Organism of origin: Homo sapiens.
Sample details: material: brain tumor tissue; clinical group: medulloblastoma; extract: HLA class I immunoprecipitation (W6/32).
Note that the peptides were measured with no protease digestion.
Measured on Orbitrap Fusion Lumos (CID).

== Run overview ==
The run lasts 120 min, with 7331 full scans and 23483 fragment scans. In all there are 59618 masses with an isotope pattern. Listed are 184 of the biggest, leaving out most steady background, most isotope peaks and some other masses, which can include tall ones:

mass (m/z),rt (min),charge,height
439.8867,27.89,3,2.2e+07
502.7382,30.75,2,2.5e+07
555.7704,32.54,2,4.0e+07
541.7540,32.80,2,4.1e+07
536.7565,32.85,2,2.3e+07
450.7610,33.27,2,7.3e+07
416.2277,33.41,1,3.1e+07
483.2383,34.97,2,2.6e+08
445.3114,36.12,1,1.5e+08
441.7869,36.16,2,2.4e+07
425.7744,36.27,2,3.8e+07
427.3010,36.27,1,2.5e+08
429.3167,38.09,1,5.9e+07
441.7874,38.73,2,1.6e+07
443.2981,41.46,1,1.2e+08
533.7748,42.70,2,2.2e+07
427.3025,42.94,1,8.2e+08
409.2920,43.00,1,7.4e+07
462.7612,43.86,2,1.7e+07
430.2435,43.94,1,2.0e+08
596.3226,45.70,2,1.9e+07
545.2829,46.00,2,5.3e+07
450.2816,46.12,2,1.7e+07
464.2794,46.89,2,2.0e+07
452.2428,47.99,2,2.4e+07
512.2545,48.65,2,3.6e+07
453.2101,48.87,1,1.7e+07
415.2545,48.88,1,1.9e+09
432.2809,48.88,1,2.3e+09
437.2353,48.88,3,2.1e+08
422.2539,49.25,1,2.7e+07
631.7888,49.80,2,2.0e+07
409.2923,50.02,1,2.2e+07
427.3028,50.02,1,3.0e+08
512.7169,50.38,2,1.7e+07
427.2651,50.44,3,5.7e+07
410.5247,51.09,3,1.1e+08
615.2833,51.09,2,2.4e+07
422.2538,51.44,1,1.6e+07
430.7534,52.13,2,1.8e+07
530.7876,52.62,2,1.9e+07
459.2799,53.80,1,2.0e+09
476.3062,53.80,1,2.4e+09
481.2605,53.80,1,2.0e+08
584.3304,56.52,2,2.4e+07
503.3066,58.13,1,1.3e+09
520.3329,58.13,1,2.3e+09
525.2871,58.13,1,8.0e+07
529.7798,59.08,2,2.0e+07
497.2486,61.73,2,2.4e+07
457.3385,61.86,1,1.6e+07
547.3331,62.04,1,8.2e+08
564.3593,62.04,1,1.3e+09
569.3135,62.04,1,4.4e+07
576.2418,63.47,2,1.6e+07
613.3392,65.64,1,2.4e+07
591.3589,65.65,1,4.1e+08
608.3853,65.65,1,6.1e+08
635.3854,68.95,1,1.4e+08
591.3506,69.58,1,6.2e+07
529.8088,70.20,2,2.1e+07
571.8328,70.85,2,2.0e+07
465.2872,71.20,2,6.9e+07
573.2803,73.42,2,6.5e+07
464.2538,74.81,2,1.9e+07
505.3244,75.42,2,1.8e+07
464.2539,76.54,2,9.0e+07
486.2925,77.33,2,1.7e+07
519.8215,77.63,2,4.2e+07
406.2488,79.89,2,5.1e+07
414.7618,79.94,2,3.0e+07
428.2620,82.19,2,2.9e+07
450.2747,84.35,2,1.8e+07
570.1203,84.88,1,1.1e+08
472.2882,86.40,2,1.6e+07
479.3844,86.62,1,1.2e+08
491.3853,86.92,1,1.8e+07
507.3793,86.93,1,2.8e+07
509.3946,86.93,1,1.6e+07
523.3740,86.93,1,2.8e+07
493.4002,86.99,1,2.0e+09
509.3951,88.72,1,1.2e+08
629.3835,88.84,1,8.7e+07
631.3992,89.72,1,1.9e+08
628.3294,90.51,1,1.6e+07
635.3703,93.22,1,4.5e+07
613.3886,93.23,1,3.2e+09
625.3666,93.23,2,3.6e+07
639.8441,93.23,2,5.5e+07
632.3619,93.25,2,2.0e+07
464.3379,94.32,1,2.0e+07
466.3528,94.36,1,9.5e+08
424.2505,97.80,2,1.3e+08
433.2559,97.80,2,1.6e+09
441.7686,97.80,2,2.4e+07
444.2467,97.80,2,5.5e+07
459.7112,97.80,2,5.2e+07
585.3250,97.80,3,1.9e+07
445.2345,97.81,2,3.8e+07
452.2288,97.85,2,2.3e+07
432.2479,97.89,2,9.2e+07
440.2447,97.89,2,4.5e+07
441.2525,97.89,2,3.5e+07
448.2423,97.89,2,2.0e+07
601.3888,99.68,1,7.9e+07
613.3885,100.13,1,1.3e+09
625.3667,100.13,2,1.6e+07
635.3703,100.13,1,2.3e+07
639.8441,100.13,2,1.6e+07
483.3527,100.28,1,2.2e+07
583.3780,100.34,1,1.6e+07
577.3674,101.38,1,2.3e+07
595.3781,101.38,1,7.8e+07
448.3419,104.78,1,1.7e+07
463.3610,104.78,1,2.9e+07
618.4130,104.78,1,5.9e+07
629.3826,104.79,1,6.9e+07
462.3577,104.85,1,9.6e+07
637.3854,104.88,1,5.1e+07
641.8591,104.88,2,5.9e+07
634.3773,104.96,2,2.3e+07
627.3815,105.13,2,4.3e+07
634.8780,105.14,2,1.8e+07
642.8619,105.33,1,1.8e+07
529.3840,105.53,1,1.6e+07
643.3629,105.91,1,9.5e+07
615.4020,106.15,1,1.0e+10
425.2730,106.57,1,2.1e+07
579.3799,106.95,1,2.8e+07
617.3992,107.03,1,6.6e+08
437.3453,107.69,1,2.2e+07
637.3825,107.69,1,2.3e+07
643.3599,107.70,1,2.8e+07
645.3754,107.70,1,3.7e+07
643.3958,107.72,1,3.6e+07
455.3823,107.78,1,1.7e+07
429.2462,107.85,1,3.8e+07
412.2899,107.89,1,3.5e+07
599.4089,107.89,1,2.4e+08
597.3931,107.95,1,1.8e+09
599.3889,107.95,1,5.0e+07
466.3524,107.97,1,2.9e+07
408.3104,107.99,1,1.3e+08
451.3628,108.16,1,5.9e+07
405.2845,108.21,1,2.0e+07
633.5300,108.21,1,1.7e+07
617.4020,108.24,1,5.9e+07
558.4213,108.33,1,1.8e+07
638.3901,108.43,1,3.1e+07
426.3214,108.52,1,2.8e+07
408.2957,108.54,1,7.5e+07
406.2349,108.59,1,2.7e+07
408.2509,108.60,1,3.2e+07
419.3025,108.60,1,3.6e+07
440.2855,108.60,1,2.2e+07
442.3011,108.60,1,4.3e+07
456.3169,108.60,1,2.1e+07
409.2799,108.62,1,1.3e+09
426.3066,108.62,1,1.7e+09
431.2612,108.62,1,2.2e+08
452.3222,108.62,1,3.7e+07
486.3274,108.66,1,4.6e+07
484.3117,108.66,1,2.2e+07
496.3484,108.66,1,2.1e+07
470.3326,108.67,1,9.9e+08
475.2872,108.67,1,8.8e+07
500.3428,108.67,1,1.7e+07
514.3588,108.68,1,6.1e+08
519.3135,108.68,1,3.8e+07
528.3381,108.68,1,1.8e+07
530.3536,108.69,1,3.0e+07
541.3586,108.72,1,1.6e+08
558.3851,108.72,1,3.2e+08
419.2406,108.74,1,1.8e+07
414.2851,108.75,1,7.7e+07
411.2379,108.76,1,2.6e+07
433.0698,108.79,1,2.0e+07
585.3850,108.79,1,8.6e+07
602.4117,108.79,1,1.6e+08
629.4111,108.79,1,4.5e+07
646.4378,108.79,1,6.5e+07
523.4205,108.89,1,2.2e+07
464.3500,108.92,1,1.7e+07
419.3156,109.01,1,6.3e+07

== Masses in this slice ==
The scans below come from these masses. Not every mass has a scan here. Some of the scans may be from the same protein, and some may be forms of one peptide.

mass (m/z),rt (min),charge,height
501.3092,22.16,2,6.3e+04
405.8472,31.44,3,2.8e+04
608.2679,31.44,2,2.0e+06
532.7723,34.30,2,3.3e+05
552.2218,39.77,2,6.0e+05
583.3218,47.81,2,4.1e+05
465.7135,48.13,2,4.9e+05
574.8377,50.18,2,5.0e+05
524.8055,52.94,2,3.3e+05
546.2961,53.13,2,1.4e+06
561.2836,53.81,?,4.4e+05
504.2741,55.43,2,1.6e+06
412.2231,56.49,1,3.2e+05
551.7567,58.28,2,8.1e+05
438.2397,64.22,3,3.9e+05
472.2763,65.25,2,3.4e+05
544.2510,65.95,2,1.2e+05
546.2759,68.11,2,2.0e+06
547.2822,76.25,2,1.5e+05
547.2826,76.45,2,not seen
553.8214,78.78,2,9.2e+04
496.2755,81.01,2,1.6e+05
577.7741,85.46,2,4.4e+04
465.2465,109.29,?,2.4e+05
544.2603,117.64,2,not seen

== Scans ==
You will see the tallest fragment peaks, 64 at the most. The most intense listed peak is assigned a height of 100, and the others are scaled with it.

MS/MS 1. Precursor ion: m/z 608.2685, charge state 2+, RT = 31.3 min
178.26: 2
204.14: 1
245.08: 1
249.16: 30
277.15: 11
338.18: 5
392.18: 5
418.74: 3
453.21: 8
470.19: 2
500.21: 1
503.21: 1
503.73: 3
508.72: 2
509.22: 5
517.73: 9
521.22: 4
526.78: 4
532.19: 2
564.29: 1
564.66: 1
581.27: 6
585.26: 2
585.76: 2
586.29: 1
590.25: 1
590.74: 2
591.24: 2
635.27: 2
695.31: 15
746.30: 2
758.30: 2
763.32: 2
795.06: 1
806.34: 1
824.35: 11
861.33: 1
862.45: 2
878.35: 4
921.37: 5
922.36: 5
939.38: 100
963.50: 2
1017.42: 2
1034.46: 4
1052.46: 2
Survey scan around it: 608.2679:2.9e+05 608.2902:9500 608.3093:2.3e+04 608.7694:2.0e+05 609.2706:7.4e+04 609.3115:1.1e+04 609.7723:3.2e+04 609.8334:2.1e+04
Top candidate: YIDENQDRY
Confidence: 0.99
Peak annotations:
* 245.08 = int(DE)
* 249.16 = a2
* 277.15 = b2
* 338.18 = y2
* 392.18 = b3
* 453.21 = y3
* 470.19 = y7++
* 503.21 = b4-H2O
* 508.72 = b8-H2O++
* 509.22 = b8-NH3++
* 517.73 = b8++
* 521.22 = b4
* 581.27 = y4
* 635.27 = b5
* 695.31 = y5
* 746.30 = b6-NH3
* 763.32 = b6
* 806.34 = y6-H2O
* 824.35 = y6
* 861.33 = b7-NH3
* 878.35 = b7
* 921.37 = y7-H2O
* 922.36 = y7-NH3
* 939.38 = y7
* 1017.42 = b8-NH3
* 1034.46 = b8
* 1052.46 = y8

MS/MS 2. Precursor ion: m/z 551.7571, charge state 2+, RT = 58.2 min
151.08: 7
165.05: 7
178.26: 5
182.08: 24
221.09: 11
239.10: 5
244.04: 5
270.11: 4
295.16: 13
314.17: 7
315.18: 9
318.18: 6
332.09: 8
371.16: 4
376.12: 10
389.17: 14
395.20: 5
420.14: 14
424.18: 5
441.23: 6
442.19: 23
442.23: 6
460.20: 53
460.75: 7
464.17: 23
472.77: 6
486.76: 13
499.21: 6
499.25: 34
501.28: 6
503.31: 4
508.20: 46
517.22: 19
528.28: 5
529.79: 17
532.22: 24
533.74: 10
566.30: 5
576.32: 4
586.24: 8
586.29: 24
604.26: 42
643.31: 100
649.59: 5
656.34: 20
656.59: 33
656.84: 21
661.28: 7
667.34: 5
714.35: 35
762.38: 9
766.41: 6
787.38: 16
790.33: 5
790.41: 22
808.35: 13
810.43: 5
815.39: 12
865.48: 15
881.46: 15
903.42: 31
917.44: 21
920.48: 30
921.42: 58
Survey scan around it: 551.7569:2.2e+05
Top candidate: ASETAGSGFLY
Confidence: 0.99
Peak annotations:
* 182.08 = y1
* 270.11 = b3-H2O
* 295.16 = y2
* 318.18 = int(GFL)
* 371.16 = b4-H2O
* 389.17 = b4
* 442.19 = b5-H2O
* 442.23 = y3
* 460.20 = b5
* 499.21 = b6-H2O
* 499.25 = y4
* 517.22 = b6
* 586.24 = b7-H2O
* 586.29 = y5
* 604.26 = b7
* 643.31 = y6
* 661.28 = b8
* 714.35 = y7
* 790.33 = b9-H2O
* 808.35 = b9
* 815.39 = y8
* 903.42 = b10-H2O
* 921.42 = b10

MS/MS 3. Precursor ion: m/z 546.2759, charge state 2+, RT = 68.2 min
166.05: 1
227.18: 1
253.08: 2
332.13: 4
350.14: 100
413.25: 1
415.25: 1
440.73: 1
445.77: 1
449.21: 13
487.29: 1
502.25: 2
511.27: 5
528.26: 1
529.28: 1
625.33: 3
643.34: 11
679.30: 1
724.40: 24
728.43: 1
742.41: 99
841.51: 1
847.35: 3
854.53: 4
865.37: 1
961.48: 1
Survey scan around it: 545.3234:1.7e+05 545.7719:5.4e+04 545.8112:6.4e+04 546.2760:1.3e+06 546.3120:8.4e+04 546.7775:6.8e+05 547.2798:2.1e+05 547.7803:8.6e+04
Top candidate: ILWETVPSM(+15.99)
Confidence: 0.99
Peak annotations:
* 166.05 = y1
* 227.18 = b2
* 253.08 = y2
* 332.13 = y3-H2O
* 350.14 = y3
* 413.25 = b3
* 449.21 = y4
* 625.33 = b5-H2O
* 643.34 = b5
* 679.30 = y6
* 724.40 = b6-H2O
* 742.41 = b6
* 865.37 = y7

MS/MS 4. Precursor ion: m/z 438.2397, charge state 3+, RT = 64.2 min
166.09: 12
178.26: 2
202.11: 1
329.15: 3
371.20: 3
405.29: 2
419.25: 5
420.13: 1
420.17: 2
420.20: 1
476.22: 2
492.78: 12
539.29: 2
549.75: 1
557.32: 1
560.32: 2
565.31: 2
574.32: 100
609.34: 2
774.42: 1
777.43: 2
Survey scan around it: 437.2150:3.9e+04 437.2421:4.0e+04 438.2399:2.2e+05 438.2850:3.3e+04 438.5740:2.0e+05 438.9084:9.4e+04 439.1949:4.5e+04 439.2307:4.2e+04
Top candidate: RVDPAKGLFYF
Confidence: 0.99
Peak annotations:
* 166.09 = y1
* 329.15 = y2
* 371.20 = b3
* 419.25 = b8++
* 476.22 = y3
* 492.78 = b9++
* 539.29 = b5
* 565.31 = b10-H2O++
* 574.32 = b10++
* 774.42 = y6

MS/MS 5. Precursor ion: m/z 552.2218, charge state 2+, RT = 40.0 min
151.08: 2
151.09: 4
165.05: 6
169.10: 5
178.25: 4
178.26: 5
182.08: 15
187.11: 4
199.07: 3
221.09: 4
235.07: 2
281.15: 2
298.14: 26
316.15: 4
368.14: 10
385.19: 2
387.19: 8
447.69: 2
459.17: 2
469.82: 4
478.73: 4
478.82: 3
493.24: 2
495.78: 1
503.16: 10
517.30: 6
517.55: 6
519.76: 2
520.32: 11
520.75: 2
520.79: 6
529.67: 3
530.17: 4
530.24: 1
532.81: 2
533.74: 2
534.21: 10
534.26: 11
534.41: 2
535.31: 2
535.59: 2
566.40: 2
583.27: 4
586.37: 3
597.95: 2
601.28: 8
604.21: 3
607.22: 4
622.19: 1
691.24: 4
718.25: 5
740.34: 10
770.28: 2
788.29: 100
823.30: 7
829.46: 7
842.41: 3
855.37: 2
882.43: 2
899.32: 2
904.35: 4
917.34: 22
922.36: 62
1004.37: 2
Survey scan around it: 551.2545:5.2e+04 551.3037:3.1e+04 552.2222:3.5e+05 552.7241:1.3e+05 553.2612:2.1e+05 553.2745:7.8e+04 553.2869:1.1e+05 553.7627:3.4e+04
Top candidate: VSEDCIQM(+15.99)Y
Confidence: 0.85
Next best: VEEGDEEEPA [0.10]
Peak annotations (first sequence):
* 169.10 = b2-H2O
* 182.08 = y1
* 187.11 = b2
* 298.14 = b3-H2O
* 316.15 = b3
* 770.28 = y6-H2O
* 788.29 = y6
* 899.32 = y7-H2O
* 904.35 = b8-H2O
* 917.34 = y7
* 922.36 = b8
* 1004.37 = y8

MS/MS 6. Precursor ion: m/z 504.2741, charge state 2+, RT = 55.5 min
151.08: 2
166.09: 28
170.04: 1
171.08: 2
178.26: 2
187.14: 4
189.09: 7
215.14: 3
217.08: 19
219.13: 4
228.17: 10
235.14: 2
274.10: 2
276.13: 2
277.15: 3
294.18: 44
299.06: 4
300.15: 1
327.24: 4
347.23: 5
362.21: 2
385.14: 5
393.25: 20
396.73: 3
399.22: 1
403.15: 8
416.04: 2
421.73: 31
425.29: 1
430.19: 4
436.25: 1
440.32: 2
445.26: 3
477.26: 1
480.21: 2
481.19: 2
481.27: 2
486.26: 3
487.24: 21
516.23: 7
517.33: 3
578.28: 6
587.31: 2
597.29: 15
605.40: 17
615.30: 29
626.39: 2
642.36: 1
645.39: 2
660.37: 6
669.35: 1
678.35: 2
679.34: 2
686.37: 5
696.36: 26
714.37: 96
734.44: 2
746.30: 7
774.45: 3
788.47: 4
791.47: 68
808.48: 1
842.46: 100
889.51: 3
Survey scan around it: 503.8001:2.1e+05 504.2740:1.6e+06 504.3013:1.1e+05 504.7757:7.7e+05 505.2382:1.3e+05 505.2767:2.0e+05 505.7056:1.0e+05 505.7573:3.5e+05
Top candidate: SEGELVVKF
Confidence: 0.99
Peak annotations:
* 166.09 = y1
* 189.09 = a2
* 217.08 = b2
* 228.17 = int(VK)
* 274.10 = b3
* 277.15 = y2-NH3
* 294.18 = y2
* 300.15 = int(GEL)
* 327.24 = int(VVK)
* 385.14 = b4-H2O
* 393.25 = y3
* 399.22 = int(GELV)
* 403.15 = b4
* 421.73 = b8++
* 440.32 = int(LVVK)
* 516.23 = b5
* 587.31 = a6
* 597.29 = b6-H2O
* 605.40 = y5
* 615.30 = b6
* 686.37 = a7
* 696.36 = b7-H2O
* 714.37 = b7
* 734.44 = y6
* 791.47 = y7
* 842.46 = b8

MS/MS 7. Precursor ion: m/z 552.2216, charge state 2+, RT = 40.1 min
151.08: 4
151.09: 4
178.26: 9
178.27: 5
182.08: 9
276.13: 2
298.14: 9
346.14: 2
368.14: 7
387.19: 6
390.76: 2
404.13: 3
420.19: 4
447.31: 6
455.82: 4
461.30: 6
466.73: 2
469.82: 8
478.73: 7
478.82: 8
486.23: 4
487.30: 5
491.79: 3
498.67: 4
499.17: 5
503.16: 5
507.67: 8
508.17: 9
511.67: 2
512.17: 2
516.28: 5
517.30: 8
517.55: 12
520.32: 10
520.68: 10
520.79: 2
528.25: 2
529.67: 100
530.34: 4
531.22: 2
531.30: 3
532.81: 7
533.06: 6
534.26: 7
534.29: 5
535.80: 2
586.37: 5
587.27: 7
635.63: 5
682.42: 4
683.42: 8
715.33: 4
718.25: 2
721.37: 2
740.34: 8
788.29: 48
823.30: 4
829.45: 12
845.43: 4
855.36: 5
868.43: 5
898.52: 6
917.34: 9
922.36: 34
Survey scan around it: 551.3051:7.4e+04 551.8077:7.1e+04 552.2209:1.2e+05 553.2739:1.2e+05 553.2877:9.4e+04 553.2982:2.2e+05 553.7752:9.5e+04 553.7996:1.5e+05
The same precursor as scan 5 and at about the same time. Recurring here: that scan's b8, y1, y6 and y7.
Top candidate: VSEDCIQM(+15.99)Y
Confidence: 0.85
Peak annotations:
* 182.08 = y1
* 298.14 = b3-H2O
* 788.29 = y6
* 917.34 = y7
* 922.36 = b8

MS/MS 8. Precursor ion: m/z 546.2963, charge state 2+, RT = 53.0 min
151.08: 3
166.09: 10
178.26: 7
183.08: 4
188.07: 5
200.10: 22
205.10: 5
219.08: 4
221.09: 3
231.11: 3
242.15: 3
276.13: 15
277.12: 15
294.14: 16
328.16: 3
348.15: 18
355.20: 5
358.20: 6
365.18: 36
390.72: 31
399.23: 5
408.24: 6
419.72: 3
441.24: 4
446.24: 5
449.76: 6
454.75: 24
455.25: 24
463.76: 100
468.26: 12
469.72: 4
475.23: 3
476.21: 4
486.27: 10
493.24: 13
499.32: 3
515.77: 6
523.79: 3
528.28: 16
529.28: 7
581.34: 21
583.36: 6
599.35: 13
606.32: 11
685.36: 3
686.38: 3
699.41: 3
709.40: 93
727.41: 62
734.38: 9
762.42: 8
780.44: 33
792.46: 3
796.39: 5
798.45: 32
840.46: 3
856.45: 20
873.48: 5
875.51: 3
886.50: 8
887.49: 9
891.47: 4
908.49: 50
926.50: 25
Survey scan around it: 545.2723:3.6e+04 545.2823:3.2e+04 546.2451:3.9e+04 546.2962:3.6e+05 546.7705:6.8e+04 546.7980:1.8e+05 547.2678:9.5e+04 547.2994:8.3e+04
Top candidate: ESLRIQAQF
Confidence: 0.99
Peak annotations:
* 166.09 = y1
* 200.10 = int(QA)
* 242.15 = int(IQ)
* 276.13 = y2-H2O
* 277.12 = y2-NH3
* 294.14 = y2
* 328.16 = int(QAQ)
* 348.15 = y3-NH3
* 355.20 = b6-H2O++
* 365.18 = y3
* 390.72 = b7-H2O++
* 441.24 = int(IQAQ)
* 454.75 = b8-H2O++
* 455.25 = b8-NH3++
* 463.76 = b8++
* 468.26 = b4-H2O
* 475.23 = y4-H2O
* 476.21 = y4-NH3
* 486.27 = b4
* 493.24 = y4
* 581.34 = b5-H2O
* 599.35 = b5
* 606.32 = y5
* 709.40 = b6-H2O
* 727.41 = b6
* 762.42 = y6
* 780.44 = b7-H2O
* 798.45 = b7
* 875.51 = y7
* 908.49 = b8-H2O
* 926.50 = b8

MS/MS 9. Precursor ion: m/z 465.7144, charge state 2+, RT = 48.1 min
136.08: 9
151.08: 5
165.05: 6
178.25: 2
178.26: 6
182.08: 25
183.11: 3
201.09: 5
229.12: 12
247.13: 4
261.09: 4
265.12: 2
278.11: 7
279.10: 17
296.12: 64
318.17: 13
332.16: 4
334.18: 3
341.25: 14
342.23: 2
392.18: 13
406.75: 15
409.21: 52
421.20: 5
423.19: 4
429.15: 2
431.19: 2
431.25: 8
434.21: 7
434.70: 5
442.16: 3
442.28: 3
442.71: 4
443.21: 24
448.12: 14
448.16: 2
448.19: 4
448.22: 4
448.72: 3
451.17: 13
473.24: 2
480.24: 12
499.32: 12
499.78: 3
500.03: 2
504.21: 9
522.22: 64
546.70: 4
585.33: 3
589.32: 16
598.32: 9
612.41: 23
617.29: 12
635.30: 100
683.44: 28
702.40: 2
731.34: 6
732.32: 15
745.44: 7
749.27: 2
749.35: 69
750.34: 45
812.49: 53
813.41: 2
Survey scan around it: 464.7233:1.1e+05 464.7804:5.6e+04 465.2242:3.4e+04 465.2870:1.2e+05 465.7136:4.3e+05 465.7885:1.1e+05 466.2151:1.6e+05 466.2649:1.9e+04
Top candidate: YTDAALNY
Confidence: 0.95
Peak annotations:
* 136.08 = immonium Y
* 182.08 = y1
* 265.12 = b2
* 278.11 = y2-H2O
* 279.10 = y2-NH3
* 296.12 = y2
* 392.18 = y3-NH3
* 409.21 = y3
* 480.24 = y4
* 504.21 = b5-H2O
* 522.22 = b5
* 617.29 = b6-H2O
* 635.30 = b6
* 731.34 = b7-H2O
* 732.32 = b7-NH3
* 749.35 = b7
* 750.34 = y7-NH3

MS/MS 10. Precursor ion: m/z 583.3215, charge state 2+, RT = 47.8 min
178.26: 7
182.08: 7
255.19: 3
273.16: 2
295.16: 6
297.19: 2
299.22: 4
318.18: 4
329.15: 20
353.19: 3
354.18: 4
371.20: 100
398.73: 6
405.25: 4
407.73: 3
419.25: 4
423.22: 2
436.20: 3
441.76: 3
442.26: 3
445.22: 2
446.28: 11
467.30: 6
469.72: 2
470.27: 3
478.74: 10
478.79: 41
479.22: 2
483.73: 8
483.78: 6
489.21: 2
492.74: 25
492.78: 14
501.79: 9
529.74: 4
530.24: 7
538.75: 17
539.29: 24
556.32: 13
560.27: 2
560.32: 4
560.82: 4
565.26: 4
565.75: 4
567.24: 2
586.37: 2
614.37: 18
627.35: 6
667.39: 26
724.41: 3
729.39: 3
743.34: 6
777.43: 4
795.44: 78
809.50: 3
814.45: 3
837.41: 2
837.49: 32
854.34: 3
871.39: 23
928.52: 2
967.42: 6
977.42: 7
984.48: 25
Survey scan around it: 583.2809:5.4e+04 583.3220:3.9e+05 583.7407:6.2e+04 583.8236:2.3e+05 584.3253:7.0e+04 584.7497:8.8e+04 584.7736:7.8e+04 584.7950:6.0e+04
Relative to scan 4, the neutral mass is about 147.07 Da lighter. Recurring here: scan 4's b3, b5, b8++ and b9++. Moved by the same mass: that scan's y2 to 182.08 (y1 here), y3 to 329.15 (y2 here), y6 to 627.35 (y5 here).
Top candidate: RVDPAKGLFY
Confidence: 0.99
Peak annotations:
* 182.08 = y1
* 297.19 = int(PAK)
* 318.18 = int(GLF)
* 329.15 = y2
* 353.19 = b3-H2O
* 354.18 = b3-NH3
* 371.20 = b3
* 419.25 = b8++
* 446.28 = int(KGLF)
* 467.30 = int(PAKGL)
* 483.78 = b9-H2O++
* 492.78 = b9++
* 539.29 = b5
* 614.37 = int(PAKGLF)
* 627.35 = y5
* 667.39 = b6
* 724.41 = b7
* 795.44 = y7
* 809.50 = a8
* 837.49 = b8

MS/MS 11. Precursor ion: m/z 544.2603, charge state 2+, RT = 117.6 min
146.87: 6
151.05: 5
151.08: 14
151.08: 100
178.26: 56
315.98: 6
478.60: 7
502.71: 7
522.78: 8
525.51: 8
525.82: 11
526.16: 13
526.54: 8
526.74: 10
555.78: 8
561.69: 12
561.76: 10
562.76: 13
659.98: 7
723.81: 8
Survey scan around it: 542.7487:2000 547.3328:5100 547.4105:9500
Top candidate: unassigned

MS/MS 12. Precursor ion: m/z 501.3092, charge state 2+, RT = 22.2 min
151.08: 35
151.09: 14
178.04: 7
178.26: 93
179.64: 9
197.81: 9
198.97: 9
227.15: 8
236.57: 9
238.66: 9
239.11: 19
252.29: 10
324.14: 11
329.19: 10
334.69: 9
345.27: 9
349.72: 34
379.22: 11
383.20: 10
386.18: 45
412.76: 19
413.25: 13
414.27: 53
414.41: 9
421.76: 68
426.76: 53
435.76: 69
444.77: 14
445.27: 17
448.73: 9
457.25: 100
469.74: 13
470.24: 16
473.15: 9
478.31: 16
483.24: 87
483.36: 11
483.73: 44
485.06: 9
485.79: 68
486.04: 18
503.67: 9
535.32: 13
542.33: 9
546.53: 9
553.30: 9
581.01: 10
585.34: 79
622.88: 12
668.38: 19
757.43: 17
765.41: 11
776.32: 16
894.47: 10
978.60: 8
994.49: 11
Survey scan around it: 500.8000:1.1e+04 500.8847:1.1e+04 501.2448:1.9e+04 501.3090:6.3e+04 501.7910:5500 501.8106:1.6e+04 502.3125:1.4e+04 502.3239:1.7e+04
Top candidate: RTAQKTALL
Confidence: 0.98
Peak annotations:
* 329.19 = b3
* 334.69 = b6-H2O++
* 379.22 = b7++
* 414.27 = int(KTAL)
* 426.76 = b8-H2O++
* 435.76 = b8++
* 457.25 = b4
* 585.34 = b5
* 668.38 = b6-H2O
* 757.43 = b7

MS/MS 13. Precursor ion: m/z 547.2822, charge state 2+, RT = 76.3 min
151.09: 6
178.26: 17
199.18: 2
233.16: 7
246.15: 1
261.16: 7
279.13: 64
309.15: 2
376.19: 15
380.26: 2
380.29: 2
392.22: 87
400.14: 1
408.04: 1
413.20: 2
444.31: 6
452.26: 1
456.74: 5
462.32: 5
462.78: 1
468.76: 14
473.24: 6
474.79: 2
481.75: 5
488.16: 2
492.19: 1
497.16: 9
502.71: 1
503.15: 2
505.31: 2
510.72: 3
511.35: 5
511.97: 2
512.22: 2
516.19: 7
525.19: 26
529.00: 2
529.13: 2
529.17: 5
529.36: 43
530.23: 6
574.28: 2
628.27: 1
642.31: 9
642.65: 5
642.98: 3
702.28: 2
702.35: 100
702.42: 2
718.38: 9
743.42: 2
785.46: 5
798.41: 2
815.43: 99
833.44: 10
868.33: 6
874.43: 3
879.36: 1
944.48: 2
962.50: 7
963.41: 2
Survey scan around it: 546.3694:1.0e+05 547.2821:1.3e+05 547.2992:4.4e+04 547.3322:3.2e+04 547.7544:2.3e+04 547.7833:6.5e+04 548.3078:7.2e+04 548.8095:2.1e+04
Top candidate: FIDPTQLPY
Confidence: 0.99
Peak annotations:
* 233.16 = a2
* 261.16 = b2
* 279.13 = y2
* 376.19 = b3
* 392.22 = y3
* 473.24 = b4
* 574.28 = b5
* 702.35 = b6
* 718.38 = y6
* 798.41 = b7-NH3
* 815.43 = b7

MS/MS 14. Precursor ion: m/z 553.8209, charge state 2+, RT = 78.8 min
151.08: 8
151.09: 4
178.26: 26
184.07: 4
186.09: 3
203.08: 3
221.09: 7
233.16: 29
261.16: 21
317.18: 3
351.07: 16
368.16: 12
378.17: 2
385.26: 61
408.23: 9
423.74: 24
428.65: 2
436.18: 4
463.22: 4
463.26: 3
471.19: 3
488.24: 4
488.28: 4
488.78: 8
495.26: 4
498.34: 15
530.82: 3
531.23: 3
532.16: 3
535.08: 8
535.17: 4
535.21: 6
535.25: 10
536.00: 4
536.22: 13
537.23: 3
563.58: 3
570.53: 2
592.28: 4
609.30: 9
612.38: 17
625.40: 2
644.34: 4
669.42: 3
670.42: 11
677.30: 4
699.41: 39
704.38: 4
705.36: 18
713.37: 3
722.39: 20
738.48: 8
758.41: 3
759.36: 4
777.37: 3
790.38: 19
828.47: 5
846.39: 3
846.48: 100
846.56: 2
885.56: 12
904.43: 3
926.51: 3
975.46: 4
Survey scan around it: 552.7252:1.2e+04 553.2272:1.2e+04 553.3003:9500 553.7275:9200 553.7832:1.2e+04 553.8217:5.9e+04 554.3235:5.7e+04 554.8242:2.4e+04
Top candidate: FLFSNLPRL
Confidence: 0.99
Peak annotations:
* 233.16 = a2
* 261.16 = b2
* 385.26 = y3
* 408.23 = b3
* 423.74 = y7++
* 488.28 = b8++
* 495.26 = b4
* 498.34 = y4
* 592.28 = b5-NH3
* 609.30 = b5
* 612.38 = y5
* 699.41 = y6
* 704.38 = b6-H2O
* 705.36 = b6-NH3
* 722.39 = b6
* 828.47 = y7-H2O
* 846.48 = y7

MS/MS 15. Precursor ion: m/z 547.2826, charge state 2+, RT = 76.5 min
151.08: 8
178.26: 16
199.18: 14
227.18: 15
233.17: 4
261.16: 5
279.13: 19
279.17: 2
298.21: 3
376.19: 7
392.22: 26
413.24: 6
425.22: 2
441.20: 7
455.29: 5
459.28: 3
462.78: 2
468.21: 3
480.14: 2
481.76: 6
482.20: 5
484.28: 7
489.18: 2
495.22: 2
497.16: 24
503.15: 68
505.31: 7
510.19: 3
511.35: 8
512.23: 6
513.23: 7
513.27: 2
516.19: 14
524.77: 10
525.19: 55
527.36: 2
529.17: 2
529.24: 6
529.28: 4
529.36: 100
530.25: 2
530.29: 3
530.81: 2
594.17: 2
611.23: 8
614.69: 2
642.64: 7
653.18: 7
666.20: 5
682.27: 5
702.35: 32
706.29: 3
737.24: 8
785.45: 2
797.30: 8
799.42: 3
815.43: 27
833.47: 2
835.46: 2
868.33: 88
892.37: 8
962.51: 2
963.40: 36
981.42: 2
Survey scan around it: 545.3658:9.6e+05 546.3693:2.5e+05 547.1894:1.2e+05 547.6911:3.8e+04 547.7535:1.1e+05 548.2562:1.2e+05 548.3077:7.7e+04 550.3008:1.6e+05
Same precursor as scan 13 and at about the same time. Shared peaks include scan 13's b2, b3, b6, b7, y2 and y3.
Top candidate: FIDPTQLPY
Confidence: 0.95
Peak annotations:
* 233.17 = a2
* 261.16 = b2
* 279.13 = y2
* 376.19 = b3
* 392.22 = y3
* 702.35 = b6
* 815.43 = b7

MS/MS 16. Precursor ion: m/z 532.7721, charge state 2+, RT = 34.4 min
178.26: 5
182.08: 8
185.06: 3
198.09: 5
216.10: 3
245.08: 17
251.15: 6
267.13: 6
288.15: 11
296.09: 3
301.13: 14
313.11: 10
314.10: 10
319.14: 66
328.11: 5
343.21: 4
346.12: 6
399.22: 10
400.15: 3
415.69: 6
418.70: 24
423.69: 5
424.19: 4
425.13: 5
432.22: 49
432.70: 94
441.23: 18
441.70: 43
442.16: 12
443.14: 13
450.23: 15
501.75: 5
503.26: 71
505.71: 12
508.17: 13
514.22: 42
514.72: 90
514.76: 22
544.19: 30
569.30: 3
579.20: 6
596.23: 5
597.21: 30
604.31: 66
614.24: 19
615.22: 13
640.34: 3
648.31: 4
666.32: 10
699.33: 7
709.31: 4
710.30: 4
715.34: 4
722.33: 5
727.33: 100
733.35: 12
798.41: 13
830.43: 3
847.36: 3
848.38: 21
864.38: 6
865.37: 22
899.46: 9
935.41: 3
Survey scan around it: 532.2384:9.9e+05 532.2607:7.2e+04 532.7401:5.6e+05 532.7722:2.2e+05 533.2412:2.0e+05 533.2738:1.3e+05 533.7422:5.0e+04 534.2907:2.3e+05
Top candidate: VSRPEAGTTF
Confidence: 0.90
Peak annotations:
* 267.13 = y2
* 343.21 = b3
* 441.23 = b9-H2O++
* 450.23 = b9++
* 569.30 = b5
* 640.34 = b6
* 722.33 = y7
* 798.41 = b8
* 899.46 = b9

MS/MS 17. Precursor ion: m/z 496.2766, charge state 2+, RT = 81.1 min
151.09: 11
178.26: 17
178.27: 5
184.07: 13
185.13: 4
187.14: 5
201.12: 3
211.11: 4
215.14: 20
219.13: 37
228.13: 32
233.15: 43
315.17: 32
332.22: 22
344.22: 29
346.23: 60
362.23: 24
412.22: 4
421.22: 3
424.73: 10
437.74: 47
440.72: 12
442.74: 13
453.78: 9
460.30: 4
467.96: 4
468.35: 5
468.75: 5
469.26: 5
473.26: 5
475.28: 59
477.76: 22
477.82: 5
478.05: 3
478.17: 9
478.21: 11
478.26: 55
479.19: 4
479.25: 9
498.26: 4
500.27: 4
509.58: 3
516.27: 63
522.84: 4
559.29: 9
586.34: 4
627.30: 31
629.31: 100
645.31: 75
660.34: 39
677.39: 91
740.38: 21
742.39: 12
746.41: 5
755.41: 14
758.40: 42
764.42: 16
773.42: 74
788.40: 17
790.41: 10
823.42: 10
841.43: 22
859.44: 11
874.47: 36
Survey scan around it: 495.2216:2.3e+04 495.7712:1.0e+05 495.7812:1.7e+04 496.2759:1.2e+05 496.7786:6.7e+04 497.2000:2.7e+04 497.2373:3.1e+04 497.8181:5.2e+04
Top candidate: NLSPFTITV
Confidence: 0.99
Peak annotations:
* 201.12 = y2-H2O
* 211.11 = b2-NH3
* 219.13 = y2
* 228.13 = b2
* 315.17 = b3
* 332.22 = y3
* 412.22 = b4
* 559.29 = b5
* 660.34 = b6
* 677.39 = y6
* 746.41 = y7-H2O
* 755.41 = b7-H2O
* 764.42 = y7
* 773.42 = b7
* 874.47 = b8

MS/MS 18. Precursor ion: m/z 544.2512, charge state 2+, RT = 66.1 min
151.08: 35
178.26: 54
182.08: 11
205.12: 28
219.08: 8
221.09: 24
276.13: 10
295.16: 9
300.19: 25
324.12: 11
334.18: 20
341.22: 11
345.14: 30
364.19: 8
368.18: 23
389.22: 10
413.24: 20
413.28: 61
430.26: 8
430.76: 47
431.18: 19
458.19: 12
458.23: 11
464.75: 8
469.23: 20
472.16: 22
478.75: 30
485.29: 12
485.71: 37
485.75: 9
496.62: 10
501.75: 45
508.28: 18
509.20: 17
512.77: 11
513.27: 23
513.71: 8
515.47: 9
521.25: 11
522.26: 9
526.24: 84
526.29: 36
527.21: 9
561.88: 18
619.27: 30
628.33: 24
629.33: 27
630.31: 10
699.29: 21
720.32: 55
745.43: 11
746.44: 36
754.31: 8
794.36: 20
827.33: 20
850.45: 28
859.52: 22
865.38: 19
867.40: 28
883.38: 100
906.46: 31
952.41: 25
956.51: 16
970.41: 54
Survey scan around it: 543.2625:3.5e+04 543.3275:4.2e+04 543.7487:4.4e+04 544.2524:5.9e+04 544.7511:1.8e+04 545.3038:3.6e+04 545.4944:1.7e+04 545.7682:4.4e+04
Top candidate: FQIDDTYSV
Confidence: 0.99
Peak annotations:
* 205.12 = y2
* 276.13 = b2
* 368.18 = y3
* 389.22 = b3
* 469.23 = y4
* 619.27 = b5
* 699.29 = y6
* 720.32 = b6
* 794.36 = y7-H2O
* 883.38 = b7
* 952.41 = b8-H2O
* 970.41 = b8

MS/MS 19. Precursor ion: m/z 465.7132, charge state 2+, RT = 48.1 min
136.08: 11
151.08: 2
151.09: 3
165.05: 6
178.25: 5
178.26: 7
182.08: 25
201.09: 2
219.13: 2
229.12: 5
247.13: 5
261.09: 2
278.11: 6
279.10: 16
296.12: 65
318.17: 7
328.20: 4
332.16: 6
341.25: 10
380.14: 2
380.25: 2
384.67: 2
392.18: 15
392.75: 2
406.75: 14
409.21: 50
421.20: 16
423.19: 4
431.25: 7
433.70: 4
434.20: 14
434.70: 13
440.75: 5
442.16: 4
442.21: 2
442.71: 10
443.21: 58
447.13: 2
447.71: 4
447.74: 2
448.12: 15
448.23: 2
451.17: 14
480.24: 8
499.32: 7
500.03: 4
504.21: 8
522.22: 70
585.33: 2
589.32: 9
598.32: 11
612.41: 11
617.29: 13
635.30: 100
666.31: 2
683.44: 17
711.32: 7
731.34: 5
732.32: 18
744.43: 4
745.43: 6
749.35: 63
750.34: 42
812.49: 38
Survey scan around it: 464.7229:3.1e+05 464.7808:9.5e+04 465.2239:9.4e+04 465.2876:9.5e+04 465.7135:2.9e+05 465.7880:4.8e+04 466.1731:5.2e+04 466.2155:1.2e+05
Same precursor as scan 9 and at about the same time. The peaks in common include that scan's b5, b6, b7, y1, y2, y3 and y4.
Top candidate: YTDAALNY
Confidence: 0.98
Peak annotations:
* 136.08 = immonium Y
* 182.08 = y1
* 278.11 = y2-H2O
* 279.10 = y2-NH3
* 296.12 = y2
* 380.14 = b3
* 392.18 = y3-NH3
* 409.21 = y3
* 480.24 = y4
* 504.21 = b5-H2O
* 522.22 = b5
* 617.29 = b6-H2O
* 635.30 = b6
* 666.31 = y6
* 731.34 = b7-H2O
* 732.32 = b7-NH3
* 749.35 = b7

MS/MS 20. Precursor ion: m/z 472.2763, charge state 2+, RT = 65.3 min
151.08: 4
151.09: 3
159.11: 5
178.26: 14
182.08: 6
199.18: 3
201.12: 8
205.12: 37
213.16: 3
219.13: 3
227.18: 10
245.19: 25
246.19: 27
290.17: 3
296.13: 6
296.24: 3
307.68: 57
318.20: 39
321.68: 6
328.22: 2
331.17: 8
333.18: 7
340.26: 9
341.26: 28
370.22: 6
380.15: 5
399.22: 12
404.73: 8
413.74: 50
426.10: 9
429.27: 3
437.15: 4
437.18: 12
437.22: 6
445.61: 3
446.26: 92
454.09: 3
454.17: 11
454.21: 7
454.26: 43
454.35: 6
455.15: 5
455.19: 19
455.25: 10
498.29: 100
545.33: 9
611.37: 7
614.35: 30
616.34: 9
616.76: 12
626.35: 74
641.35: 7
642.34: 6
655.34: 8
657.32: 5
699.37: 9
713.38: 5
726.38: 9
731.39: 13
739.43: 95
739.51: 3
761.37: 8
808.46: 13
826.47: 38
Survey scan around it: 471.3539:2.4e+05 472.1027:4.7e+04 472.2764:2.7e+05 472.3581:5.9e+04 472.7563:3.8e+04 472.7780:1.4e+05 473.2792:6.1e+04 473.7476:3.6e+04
Top candidate: IVADVQISV
Confidence: 0.99
Peak annotations:
* 201.12 = int(IS)
* 205.12 = y2
* 213.16 = b2
* 318.20 = y3
* 399.22 = b4
* 446.26 = y4
* 498.29 = b5
* 545.33 = y5
* 626.35 = b6
* 642.34 = y6-H2O
* 713.38 = y7-H2O
* 731.39 = y7
* 739.43 = b7
* 808.46 = b8-H2O
* 826.47 = b8

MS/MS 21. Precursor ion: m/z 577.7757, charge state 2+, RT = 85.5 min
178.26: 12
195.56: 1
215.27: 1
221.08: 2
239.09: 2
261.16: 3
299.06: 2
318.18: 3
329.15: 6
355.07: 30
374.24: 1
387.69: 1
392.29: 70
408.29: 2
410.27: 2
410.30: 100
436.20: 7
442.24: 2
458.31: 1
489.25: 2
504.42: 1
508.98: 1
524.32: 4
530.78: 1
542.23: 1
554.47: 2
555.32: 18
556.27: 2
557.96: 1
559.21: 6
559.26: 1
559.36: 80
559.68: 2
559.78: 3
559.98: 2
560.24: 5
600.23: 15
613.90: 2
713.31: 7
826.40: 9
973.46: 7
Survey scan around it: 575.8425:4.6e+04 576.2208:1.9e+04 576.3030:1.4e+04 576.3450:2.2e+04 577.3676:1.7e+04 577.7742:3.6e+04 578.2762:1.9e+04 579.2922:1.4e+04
Top candidate: YSEGYLLFY
Confidence: 0.85
Peak annotations:
* 329.15 = y2
* 442.24 = y3
* 555.32 = y4
* 600.23 = b5
* 713.31 = b6
* 826.40 = b7
* 973.46 = b8

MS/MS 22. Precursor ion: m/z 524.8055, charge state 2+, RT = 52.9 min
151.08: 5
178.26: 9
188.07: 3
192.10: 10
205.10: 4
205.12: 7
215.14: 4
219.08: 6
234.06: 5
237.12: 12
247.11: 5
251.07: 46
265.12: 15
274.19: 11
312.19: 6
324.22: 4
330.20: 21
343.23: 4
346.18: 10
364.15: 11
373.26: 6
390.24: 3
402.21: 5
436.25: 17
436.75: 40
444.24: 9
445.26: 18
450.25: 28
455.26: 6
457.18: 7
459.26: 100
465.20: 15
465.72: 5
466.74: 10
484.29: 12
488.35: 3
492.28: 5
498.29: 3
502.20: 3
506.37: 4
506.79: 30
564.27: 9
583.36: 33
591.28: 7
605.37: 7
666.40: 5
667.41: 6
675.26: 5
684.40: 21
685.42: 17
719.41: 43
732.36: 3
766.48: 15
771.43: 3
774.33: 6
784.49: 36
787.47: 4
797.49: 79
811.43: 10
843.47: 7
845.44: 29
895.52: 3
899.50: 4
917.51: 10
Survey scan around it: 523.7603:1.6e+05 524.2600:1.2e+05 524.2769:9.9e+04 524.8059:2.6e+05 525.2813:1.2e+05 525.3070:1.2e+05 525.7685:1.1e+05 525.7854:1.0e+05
Top candidate: YTVKINPTL
Confidence: 0.99
Peak annotations:
* 215.14 = y2-H2O
* 237.12 = a2
* 247.11 = b2-H2O
* 265.12 = b2
* 312.19 = y3-H2O
* 330.20 = y3
* 346.18 = b3-H2O
* 444.24 = y4
* 450.25 = b8-H2O++
* 459.26 = b8++
* 492.28 = b4
* 605.37 = b5
* 667.41 = y6-H2O
* 719.41 = b6
* 766.48 = y7-H2O
* 784.49 = y7
* 899.50 = b8-H2O
* 917.51 = b8

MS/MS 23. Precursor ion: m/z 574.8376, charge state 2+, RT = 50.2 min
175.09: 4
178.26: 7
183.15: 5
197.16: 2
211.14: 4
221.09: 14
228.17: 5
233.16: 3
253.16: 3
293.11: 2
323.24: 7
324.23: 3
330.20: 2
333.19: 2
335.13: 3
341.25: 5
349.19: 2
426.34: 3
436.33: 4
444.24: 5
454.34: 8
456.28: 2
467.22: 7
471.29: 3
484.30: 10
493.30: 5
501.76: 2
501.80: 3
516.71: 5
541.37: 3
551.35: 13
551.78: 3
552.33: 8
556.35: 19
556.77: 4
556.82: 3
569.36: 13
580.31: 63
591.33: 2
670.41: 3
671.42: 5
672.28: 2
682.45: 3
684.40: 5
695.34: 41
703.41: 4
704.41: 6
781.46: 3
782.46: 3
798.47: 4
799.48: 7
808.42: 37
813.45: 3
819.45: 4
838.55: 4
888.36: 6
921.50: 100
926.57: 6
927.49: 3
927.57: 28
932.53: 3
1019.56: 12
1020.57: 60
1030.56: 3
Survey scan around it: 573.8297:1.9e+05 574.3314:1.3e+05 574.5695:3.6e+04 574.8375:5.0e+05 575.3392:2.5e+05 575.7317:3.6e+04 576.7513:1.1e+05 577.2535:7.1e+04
Top candidate: KVLIDIREY
Confidence: 0.99
Peak annotations:
* 211.14 = b2-NH3
* 228.17 = b2
* 293.11 = y2-H2O
* 323.24 = b3-H2O
* 324.23 = b3-NH3
* 341.25 = b3
* 426.34 = a4
* 436.33 = b4-H2O
* 454.34 = b4
* 467.22 = y3
* 484.30 = b8++
* 541.37 = a5
* 551.35 = b5-H2O
* 552.33 = b5-NH3
* 569.36 = b5
* 580.31 = y4
* 682.45 = b6
* 695.34 = y5
* 808.42 = y6
* 838.55 = b7
* 921.50 = y7
* 1020.57 = y8

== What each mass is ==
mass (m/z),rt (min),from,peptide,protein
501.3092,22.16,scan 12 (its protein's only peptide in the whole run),RTAQKTALL,DPCD (rests on one peptide)
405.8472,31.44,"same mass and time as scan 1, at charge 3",YIDENQDRY,CNDP2
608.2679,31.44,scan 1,YIDENQDRY,CNDP2
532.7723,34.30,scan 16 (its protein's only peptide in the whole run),VSRPEAGTTF,MAGI1 (rests on one peptide)
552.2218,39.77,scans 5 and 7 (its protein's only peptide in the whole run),VSEDCIQM(+15.99)Y,CFAP46 (rests on one peptide)
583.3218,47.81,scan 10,RVDPAKGLFY,SNRNP200
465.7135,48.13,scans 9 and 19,YTDAALNY,TTC21B
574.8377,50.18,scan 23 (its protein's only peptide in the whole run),KVLIDIREY,SUB1 (rests on one peptide)
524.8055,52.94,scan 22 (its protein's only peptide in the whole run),YTVKINPTL,MPEG1 (rests on one peptide)
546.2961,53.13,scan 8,ESLRIQAQF,STAT5B (or a close relative)
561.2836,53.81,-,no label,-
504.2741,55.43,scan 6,SEGELVVKF,INPP5D
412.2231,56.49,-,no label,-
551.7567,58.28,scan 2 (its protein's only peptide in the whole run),ASETAGSGFLY,USP32 (rests on one peptide)
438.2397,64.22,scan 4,RVDPAKGLFYF,SNRNP200
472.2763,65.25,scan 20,IVADVQISV,TCAF1
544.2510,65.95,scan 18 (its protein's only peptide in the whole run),FQIDDTYSV,GTPBP1 (rests on one peptide)
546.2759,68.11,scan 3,ILWETVPSM(+15.99),FNDC3B
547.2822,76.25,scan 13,FIDPTQLPY,CSF1R
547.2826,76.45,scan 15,FIDPTQLPY,CSF1R
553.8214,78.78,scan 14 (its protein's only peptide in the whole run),FLFSNLPRL,HEPH (rests on one peptide)
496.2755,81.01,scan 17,NLSPFTITV,CD163
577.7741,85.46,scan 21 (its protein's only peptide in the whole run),YSEGYLLFY,USP51 (rests on one peptide)
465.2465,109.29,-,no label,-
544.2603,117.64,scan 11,no label,-

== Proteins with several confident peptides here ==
- Scans 4 and 10: 2 peptides of U5 small nuclear ribonucleoprotein 200 kDa helicase (SNRNP200, O75643). These scans cover residues 666-676 of its 2136 residues.